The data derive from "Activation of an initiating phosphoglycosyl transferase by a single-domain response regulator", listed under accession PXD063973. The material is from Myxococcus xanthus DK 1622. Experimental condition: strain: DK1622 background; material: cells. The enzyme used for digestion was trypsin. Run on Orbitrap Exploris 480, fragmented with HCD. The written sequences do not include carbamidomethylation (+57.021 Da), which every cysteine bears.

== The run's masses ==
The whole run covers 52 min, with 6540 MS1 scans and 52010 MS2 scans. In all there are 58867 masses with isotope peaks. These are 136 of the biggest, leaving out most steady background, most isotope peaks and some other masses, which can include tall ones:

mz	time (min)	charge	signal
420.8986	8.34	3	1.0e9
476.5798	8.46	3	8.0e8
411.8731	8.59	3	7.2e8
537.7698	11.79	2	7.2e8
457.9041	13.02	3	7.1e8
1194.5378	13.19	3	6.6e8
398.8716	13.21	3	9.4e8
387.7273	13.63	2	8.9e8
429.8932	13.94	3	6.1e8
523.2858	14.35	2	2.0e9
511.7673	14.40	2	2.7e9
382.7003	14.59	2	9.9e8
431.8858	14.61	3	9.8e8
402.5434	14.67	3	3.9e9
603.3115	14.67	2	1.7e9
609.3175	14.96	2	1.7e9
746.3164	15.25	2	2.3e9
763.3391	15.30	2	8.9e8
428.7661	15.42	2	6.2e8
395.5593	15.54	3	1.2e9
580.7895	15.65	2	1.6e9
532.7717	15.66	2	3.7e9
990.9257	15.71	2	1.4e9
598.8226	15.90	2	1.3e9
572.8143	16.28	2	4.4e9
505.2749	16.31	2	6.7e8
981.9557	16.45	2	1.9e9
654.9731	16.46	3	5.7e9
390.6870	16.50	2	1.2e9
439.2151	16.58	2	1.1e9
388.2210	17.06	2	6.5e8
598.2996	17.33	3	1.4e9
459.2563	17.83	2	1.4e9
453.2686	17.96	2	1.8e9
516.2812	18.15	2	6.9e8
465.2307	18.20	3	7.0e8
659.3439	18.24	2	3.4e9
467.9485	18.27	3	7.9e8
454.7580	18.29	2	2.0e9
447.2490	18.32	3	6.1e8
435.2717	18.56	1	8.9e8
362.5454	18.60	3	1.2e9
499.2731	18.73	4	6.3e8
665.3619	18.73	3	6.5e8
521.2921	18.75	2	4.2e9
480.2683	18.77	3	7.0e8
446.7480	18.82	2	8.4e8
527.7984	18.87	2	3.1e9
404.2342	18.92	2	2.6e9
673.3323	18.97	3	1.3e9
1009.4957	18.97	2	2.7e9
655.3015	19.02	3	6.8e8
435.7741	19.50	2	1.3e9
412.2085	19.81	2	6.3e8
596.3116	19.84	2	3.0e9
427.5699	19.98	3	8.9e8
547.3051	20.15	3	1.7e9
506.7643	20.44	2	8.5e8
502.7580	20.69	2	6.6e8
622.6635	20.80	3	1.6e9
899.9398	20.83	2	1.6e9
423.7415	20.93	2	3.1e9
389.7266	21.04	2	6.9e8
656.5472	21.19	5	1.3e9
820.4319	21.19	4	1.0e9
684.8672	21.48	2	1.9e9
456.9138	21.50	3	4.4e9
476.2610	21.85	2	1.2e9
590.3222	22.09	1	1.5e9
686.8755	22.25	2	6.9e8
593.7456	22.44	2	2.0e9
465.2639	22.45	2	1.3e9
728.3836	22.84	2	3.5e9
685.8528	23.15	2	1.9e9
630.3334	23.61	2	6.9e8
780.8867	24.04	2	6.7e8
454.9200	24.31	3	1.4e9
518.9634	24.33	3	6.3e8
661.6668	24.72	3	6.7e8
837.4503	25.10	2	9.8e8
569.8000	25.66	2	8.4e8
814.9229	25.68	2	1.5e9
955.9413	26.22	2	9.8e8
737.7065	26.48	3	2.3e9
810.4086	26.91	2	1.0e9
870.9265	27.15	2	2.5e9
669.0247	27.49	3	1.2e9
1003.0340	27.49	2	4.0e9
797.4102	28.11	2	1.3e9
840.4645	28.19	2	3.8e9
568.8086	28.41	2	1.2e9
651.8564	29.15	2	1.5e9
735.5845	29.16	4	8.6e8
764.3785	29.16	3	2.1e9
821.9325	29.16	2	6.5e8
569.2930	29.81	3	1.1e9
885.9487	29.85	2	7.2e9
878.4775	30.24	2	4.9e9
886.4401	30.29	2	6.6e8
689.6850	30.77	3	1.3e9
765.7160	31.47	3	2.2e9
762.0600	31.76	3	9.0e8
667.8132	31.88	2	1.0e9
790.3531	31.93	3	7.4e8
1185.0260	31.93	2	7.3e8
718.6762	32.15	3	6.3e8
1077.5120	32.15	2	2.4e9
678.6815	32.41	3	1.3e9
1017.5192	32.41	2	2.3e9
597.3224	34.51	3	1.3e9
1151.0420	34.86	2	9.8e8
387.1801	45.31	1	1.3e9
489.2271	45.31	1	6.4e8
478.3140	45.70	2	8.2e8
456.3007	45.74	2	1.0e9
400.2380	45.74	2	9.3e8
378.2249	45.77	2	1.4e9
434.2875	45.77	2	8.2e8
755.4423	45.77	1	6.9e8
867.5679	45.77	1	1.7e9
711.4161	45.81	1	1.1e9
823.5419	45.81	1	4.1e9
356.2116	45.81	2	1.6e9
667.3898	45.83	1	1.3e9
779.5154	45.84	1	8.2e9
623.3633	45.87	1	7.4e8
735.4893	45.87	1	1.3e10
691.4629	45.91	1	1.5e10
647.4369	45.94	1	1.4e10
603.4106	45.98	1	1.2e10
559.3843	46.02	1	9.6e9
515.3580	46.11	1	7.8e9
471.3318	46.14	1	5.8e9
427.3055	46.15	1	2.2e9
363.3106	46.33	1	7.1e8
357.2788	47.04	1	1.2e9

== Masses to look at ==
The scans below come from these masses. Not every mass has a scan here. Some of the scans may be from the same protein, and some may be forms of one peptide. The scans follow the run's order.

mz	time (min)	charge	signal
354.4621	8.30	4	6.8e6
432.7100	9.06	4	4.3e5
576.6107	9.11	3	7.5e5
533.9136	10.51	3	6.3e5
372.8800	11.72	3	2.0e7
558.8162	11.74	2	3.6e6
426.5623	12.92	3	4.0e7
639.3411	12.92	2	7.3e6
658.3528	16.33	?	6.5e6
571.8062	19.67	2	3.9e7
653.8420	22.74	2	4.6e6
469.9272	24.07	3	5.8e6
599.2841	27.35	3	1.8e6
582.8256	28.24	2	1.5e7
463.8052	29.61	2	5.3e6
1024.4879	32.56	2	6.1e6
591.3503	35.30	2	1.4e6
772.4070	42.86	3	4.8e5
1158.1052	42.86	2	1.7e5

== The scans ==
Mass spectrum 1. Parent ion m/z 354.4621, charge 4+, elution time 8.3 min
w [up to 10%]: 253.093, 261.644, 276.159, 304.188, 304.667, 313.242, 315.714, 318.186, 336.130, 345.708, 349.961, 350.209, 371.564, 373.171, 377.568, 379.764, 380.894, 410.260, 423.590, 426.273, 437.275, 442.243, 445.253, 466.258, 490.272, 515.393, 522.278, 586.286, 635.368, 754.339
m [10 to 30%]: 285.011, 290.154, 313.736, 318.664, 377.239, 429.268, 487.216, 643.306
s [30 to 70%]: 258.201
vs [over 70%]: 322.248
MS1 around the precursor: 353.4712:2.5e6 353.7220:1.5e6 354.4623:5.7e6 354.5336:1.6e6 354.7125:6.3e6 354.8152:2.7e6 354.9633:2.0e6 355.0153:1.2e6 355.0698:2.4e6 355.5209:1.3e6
Labelled peaks: none
Best match: none found

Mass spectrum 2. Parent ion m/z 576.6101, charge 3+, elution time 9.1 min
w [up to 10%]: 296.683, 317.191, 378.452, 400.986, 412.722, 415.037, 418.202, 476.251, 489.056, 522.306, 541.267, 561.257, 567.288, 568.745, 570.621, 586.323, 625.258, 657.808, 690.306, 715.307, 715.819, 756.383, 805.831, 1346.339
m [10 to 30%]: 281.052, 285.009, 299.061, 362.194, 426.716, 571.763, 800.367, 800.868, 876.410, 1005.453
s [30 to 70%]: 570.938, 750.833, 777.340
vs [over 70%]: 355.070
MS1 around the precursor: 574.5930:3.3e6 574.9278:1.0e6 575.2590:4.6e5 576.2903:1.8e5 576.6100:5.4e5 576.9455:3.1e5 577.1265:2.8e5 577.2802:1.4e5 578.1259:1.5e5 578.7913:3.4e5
Labelled peaks:
317.19,y3 +AAR
561.26,y5 +ED
690.31,y6 +E
777.34,y7 +S
876.41,y8 +V
1005.45,y9 +E
571.76,y10++ +H
657.81,y12++ +AT
715.31,y13++ +D
750.83,y14++ +A
800.37,y15++ +V
586.32,b6
362.19,b7++ +H
426.72,b8++ +E
476.25,b9++ +V
418.20,b8-NH3++
570.94,parent-NH3+++
800.87,y15++ iso1
Best match: KVADATHEVSEEDAAR
ID confidence: secure
Protein: Regulatory protein RecX (recX, Q8VQX6)

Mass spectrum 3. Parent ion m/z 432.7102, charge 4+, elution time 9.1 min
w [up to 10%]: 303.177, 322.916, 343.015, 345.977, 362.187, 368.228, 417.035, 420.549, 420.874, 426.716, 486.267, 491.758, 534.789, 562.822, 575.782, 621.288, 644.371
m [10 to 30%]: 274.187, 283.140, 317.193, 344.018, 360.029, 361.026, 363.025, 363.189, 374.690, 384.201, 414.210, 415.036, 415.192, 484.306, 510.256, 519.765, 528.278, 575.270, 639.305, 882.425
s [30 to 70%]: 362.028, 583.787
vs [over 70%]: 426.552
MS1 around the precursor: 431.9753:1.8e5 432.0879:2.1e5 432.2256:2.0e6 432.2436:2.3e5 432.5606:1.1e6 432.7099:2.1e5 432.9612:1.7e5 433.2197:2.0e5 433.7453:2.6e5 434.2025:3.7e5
Same neutral mass as scan 2, at another charge and at about the same time. The peaks in common include scan 2's b7++, b8++ and y3.
Labelled peaks:
317.19,y3 +AAR
415.19,y11+++
362.19,b7++
426.72,b8++ +E
519.77,b10++ +VS
414.21,y4-H2O
575.78,b11-NH3++
Best match: KVADATHEVSEEDAAR
ID confidence: probable
Protein: Regulatory protein RecX (recX, Q8VQX6)

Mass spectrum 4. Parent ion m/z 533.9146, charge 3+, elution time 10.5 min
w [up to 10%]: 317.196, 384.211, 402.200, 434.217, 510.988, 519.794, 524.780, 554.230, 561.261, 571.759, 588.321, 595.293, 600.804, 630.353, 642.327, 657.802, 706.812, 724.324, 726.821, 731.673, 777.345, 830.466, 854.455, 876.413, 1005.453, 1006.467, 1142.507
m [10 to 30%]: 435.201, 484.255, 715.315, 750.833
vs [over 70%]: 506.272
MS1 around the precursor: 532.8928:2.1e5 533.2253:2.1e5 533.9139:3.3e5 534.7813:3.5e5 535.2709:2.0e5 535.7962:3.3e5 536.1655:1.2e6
Against scan 2, this peptide measures about 128.09 Da lighter. The peaks in common include scan 2's y5, y7, y8, y9, y10++, y12++, y13++ and y14++.
Labelled peaks:
317.20,y3 +AAR
561.26,y5 +ED
777.35,y7 +SE
876.41,y8 +V
1005.45,y9 +E
1142.51,y10 +H
571.76,y10++
657.80,y12++ +AT
715.32,y13++ +D
750.83,y14++ +A
595.29,b6
724.32,b7 +E
706.81,y13-NH3++
Best match: VADATHEVSEEDAAR
ID confidence: secure
Protein: Regulatory protein RecX (recX, Q8VQX6)

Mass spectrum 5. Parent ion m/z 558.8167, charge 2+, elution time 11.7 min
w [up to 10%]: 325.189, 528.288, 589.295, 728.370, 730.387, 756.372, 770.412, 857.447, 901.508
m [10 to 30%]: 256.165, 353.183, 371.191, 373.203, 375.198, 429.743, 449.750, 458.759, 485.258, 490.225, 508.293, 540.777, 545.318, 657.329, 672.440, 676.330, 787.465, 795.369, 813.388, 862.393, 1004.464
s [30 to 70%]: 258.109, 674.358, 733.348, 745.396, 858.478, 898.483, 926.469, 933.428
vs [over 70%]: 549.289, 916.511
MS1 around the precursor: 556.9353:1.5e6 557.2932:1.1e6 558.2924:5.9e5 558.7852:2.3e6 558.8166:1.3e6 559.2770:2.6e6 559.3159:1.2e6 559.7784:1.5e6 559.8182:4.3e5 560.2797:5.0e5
Labelled peaks:
672.44,y6
787.47,y7 +D
916.51,y8 +E
458.76,y8++
508.29,y9++ +V
449.75,y8-H2O++
Best match: TVEDNKGLIK
ID confidence: secure
Protein: Uncharacterized protein (MXAN_6152, Q1CZ90)
Further peaks fit a co-eluting peptide: LAAEGSVDAER, 2+, precursor 559.28. Ions: b3 256.17, y3 375.20, y4 490.23, y5 589.30, y6 676.33, y7 733.35, y8 862.39, y9 933.43, y10 1004.46

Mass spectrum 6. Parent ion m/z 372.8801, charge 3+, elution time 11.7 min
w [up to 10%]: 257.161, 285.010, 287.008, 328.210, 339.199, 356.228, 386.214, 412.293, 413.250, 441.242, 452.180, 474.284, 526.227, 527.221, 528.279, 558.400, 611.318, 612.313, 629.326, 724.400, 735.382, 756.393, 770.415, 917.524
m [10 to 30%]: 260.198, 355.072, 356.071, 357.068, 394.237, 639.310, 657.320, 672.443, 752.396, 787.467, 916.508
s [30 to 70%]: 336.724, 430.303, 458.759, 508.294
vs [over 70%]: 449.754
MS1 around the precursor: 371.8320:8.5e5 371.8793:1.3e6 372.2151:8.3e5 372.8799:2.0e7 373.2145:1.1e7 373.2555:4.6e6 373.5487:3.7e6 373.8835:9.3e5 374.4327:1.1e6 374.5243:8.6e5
The same neutral mass as scan 5, in a different charge state and at about the same time. The peaks in common include scan 5's y6, y7, y8, y8++ and y9++.
Labelled peaks:
260.20,y2 +IK
430.30,y4 +GL
558.40,y5 +K
672.44,y6 +N
336.72,y6++
787.47,y7 +D
394.24,y7++
916.51,y8 +E
458.76,y8++
508.29,y9++ +V
339.20,y9+++
412.29,y4-H2O
328.21,y6-NH3++
449.75,y8-H2O++
413.25,NKGL internal
Best match: TVEDNKGLIK
ID confidence: secure
Protein: Uncharacterized protein (MXAN_6152, Q1CZ90)

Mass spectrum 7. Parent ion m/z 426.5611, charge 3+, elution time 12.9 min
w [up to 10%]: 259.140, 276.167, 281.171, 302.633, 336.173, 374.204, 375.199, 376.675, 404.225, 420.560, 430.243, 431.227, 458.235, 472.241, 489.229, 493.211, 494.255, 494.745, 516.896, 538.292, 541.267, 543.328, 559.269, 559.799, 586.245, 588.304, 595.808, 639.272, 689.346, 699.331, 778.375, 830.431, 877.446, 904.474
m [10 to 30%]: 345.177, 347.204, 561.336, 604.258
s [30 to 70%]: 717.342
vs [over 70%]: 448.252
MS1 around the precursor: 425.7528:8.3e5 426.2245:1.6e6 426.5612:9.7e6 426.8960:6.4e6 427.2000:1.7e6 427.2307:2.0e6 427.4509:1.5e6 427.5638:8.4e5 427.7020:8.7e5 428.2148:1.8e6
Labelled peaks:
276.17,y2 +TR
347.20,y3 +A
448.25,y4 +T
561.34,y5 +I
281.17,y5++
904.47,y8 +DDI
374.20,b4
489.23,b5 +D
604.26,b6 +D
302.63,b6++
717.34,b7 +I
830.43,b8 +I
259.14,y2-NH3
430.24,y4-H2O
431.23,y4-NH3
543.33,y5-H2O
586.25,b6-H2O
699.33,b7-H2O
689.35,a7
420.56,parent-H2O+++
472.24,KDDI internal
Best match: TGSKDDIITATR
ID confidence: secure
Protein: Uncharacterized protein (MXAN_6152, Q1CZ90)

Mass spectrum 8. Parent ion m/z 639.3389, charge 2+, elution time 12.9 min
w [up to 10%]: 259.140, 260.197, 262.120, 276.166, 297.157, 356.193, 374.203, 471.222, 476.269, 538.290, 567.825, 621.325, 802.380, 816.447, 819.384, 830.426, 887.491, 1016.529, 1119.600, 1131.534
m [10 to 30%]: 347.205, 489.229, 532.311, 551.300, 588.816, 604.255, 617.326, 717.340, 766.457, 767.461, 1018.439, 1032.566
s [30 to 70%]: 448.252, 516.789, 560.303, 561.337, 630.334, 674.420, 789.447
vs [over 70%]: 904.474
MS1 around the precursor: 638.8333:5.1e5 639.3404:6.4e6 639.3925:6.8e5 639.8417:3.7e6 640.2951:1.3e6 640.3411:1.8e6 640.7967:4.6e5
Same neutral mass as scan 7, at another charge and at about the same time. Shared peaks include that scan's b6, b7, b8, y2, y3, y4, y5 and y8.
Labelled peaks:
276.17,y2 +TR
347.21,y3 +A
448.25,y4 +T
561.34,y5 +I
674.42,y6 +I
789.45,y7 +D
904.47,y8 +D
1032.57,y9 +K
516.79,y9++
1119.60,y10 +S
560.30,y10++
588.82,y11++ +G
374.20,b4
489.23,b5 +D
604.26,b6 +D
717.34,b7 +I
830.43,b8 +I
259.14,y2-NH3
551.30,y10-H2O++
356.19,b4-H2O
471.22,b5-H2O
630.33,parent-H2O++
Best match: TGSKDDIITATR
ID confidence: secure
Protein: Uncharacterized protein (MXAN_6152, Q1CZ90)

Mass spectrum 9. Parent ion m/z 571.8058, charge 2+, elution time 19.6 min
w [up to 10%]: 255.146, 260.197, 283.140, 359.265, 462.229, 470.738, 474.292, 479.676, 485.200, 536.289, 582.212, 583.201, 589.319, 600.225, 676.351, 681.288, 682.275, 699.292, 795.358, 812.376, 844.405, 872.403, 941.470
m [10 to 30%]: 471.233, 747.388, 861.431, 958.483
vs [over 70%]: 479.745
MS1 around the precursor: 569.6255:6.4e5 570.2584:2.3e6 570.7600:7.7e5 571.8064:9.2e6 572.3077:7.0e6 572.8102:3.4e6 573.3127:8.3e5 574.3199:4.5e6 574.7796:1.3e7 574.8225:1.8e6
Labelled peaks:
260.20,y2 +LK
359.27,y3 +V
474.29,y4 +D
589.32,y5 +D
676.35,y6 +S
747.39,y7 +A
861.43,y8 +N
958.48,y9 +P
479.75,y9++
536.29,y10++ +L
844.41,y8-NH3
470.74,y9-H2O++
471.23,y9-NH3++
283.14,PNA internal
485.20,PNASD internal
600.23,PNASDD internal
Best match: ALPNASDDVLK
ID confidence: secure
Protein: Uncharacterized protein (MXAN_6152, Q1CZ90)

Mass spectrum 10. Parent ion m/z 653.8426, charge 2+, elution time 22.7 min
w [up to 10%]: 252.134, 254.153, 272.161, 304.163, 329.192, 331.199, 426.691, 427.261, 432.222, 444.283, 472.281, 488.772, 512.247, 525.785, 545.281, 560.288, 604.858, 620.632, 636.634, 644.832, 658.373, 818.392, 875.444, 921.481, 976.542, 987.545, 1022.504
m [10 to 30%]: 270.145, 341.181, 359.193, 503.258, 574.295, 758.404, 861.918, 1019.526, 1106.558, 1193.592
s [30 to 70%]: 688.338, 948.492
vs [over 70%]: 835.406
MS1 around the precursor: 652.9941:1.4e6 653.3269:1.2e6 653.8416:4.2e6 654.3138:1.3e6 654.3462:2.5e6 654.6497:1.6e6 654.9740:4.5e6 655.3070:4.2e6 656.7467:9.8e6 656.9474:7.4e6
Labelled peaks:
304.16,y2 +ER
432.22,y3 +Q
503.26,y4 +A
574.30,y5 +A
688.34,y6 +N
835.41,y7 +F
948.49,y8 +L
1019.53,y9 +A
1106.56,y10 +S
1193.59,y11 +S
359.19,b4
472.28,b5 +L
270.15,b3-H2O
341.18,b4-H2O
331.20,a4
444.28,a5
644.83,parent-H2O++
254.15,SAL-H2O internal
272.16,SAL internal
Best match: LSSALFNAAQER
ID confidence: secure
Protein: Transcriptional regulator, TetR family (MXAN_2711, Q1D8U5)

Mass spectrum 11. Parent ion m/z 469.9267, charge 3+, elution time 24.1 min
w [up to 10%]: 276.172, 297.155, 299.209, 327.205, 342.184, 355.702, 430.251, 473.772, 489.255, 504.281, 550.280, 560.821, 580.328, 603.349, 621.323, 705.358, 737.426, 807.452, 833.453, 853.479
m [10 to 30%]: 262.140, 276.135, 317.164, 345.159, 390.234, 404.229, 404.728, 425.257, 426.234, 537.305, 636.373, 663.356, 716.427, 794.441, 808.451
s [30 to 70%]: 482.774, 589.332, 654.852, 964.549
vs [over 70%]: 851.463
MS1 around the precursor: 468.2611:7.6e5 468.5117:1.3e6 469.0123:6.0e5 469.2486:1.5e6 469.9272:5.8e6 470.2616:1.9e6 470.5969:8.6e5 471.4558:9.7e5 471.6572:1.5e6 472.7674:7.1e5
Labelled peaks:
262.14,y2 +DK
390.23,y3 +K
537.31,y4 +F
636.37,y5 +V
737.43,y6 +T
794.44,y7 +G
851.46,y8 +G
426.23,y8++
964.55,y9 +L
482.77,y9++
560.82,y11++ +GV
589.33,y12++ +G
654.85,y13++ +M
345.16,b4
833.45,y8-H2O
473.77,y9-H2O++
580.33,y12-H2O++
317.16,a4
276.17,FK internal
327.21,GGVL internal
Best match: VMGGVLGGTVFKDK
ID confidence: secure
Protein: Uncharacterized protein (MXAN_6152, Q1CZ90)

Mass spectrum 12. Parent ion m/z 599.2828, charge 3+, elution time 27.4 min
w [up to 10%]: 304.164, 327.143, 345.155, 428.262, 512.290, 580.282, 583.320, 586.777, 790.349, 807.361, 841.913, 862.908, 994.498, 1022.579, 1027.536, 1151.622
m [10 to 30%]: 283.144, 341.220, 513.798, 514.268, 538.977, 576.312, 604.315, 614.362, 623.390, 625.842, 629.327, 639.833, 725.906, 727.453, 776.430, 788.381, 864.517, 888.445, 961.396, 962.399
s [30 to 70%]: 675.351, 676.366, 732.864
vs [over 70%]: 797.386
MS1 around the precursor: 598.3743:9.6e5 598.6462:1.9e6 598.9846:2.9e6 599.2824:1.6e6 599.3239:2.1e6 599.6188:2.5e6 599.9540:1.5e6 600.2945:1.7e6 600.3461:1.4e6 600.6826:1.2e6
Labelled peaks:
994.50,y8
604.32,y10++ +GR
639.83,y11++ +A
675.35,y12++ +A
732.86,y13++ +D
797.39,y14++ +E
862.91,y15++ +M
788.38,y14-H2O++
Best match: AMEDAAGRPAFDEFLR
ID confidence: probable
Protein: Aminopeptidase N (MXAN_5137, Q1D232)

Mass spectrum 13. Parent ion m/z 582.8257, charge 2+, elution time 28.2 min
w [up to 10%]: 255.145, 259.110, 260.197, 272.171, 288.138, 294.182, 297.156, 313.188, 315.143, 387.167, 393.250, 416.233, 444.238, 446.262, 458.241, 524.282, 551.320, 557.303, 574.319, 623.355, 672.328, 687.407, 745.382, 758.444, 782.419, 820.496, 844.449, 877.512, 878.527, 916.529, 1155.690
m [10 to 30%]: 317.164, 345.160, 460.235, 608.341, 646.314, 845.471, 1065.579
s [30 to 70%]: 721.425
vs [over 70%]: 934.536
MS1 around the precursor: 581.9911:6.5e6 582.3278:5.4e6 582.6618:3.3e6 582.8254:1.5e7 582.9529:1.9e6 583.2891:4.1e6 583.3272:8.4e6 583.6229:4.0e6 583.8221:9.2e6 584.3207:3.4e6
Compared with scan 11, the neutral mass is about 243.12 Da lighter. The peaks in common include that scan's b4. Shifted by that mass: that scan's y4 to 294.18 (y2 here), y5 to 393.25 (y3 here), y7 to 551.32 (y5 here), y8 to 608.34 (y6 here), y9 to 721.43 (y7 here).
Labelled peaks:
294.18,y2 +FK
393.25,y3 +V
551.32,y5 +GT
608.34,y6 +G
721.43,y7 +L
820.50,y8 +V
877.51,y9 +G
934.54,y10 +G
1065.58,y11 +M
288.14,b3 +VMG
345.16,b4 +G
916.53,y10-H2O
524.28,y11-H2O++
317.16,a4
574.32,parent-NH3++
Best match: VMGGVLGGTVFK
ID confidence: secure
Protein: Uncharacterized protein (MXAN_6152, Q1CZ90)
Further peaks fit a co-eluting peptide: EFQGKPLVSALQADLK, 3+, precursor 581.99. Ions: y2 260.20, y4 446.26, y6 687.41, y7 758.44, y8 845.47

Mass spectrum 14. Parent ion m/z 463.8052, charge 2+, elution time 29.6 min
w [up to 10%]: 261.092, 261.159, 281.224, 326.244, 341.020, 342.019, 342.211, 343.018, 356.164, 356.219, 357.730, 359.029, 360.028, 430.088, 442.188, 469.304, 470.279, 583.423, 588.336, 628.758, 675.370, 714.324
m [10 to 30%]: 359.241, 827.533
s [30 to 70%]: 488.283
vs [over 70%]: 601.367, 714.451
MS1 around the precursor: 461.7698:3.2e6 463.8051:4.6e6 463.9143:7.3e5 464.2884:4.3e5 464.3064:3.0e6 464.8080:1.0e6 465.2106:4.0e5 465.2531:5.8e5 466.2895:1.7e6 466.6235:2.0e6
Labelled peaks:
359.24,y3 +IAR
488.28,y4 +E
601.37,y5 +L
714.45,y6 +I
357.73,y6++
827.53,y7 +L
326.24,b3 +VLI
342.21,y3-NH3
356.22,ILE internal
469.30,LILE internal
Best match: VLILEIAR
ID confidence: secure
Protein: Transcriptional regulator, TetR family (MXAN_2711, Q1D8U5)

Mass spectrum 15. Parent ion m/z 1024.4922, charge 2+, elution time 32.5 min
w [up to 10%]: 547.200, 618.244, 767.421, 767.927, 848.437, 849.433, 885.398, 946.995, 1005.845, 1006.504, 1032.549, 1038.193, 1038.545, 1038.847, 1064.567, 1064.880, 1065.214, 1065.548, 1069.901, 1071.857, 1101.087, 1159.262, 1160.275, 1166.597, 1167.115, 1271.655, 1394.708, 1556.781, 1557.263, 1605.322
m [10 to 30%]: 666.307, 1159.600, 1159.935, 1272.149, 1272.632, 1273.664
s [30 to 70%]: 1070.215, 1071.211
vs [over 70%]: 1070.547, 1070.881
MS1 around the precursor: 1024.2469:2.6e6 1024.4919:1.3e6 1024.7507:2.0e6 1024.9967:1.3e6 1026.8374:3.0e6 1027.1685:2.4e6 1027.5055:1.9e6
Labelled peaks: none
Best match: unassigned

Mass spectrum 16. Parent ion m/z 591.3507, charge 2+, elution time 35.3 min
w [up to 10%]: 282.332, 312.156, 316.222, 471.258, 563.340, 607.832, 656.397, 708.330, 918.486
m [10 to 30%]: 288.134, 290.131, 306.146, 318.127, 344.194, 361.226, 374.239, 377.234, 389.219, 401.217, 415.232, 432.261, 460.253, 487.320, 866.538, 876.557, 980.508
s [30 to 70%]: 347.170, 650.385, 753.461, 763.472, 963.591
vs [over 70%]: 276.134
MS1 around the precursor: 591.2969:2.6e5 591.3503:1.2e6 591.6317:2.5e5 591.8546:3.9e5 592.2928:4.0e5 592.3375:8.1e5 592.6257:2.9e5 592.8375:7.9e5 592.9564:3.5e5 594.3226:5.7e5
Labelled peaks:
374.24,y4
487.32,y5 +L
650.39,y6 +Y
763.47,y7 +L
876.56,y8 +L
963.59,y9 +S
306.15,b3 +AFS
288.13,b3-H2O
401.22,b4-H2O
Best match: AFSLLYLGVAK
ID confidence: secure
Protein: HNH endonuclease domain protein (MXAN_3347, Q1D728)

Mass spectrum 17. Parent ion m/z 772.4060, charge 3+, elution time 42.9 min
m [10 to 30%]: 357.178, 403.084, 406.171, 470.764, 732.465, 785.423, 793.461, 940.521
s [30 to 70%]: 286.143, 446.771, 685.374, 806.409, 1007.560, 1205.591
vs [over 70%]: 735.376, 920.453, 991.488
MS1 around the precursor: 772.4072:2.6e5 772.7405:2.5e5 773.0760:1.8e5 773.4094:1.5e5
Labelled peaks:
735.38,y7
806.41,y8 +A
920.45,y9 +N
991.49,y10 +A
1205.59,y12 +DV
685.37,b7
940.52,b10 +AIA
286.14,AVD internal
357.18,AAVD internal
Best match: FAPGVNVAIAAVDVANAGATLMDK
ID confidence: probable
Protein: Uncharacterized protein (MXAN_6152, Q1CZ90)

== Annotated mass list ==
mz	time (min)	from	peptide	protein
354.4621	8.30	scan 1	no label	-
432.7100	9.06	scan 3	KVADATHEVSEEDAAR	recX
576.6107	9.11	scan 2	KVADATHEVSEEDAAR	recX
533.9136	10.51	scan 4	VADATHEVSEEDAAR	recX
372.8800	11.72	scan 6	TVEDNKGLIK	Uncharacterized protein (Q1CZ90)
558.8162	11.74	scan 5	TVEDNKGLIK	Uncharacterized protein (Q1CZ90)
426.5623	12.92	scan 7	TGSKDDIITATR	Uncharacterized protein (Q1CZ90)
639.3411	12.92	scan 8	TGSKDDIITATR	Uncharacterized protein (Q1CZ90)
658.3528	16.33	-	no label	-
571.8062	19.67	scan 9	ALPNASDDVLK	Uncharacterized protein (Q1CZ90)
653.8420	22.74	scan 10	LSSALFNAAQER	Transcriptional regulator, TetR family (Q1D8U5)
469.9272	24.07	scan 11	VMGGVLGGTVFKDK	Uncharacterized protein (Q1CZ90)
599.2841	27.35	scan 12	AMEDAAGRPAFDEFLR	Aminopeptidase N (Q1D232)
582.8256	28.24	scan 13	VMGGVLGGTVFK	Uncharacterized protein (Q1CZ90)
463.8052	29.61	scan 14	VLILEIAR	Transcriptional regulator, TetR family (Q1D8U5)
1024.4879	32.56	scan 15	no label	-
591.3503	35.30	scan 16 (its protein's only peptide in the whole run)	AFSLLYLGVAK	HNH endonuclease domain protein (Q1D728) (rests on one peptide)
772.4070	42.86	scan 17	FAPGVNVAIAAVDVANAGATLMDK	Uncharacterized protein (Q1CZ90)
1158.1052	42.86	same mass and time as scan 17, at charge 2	FAPGVNVAIAAVDVANAGATLMDK	Uncharacterized protein (Q1CZ90)

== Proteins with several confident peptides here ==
- Scans 2, 3 and 4: 2 peptides of Regulatory protein RecX (recX, Q8VQX6). These scans cover residues 124-139 of its 187 residues.
- Scans 5, 6, 7, 8, 9, 11, 13 and 17: 6 peptides of Uncharacterized protein (MXAN_6152, Q1CZ90). These scans cover residues 101-110, 201-212, 234-247, 261-271 and 355-378 of its 423 residues.
- Scans 10 and 14: 2 peptides of Transcriptional regulator, TetR family (MXAN_2711, Q1D8U5). These scans cover residues 114-121 and 140-151 of its 233 residues.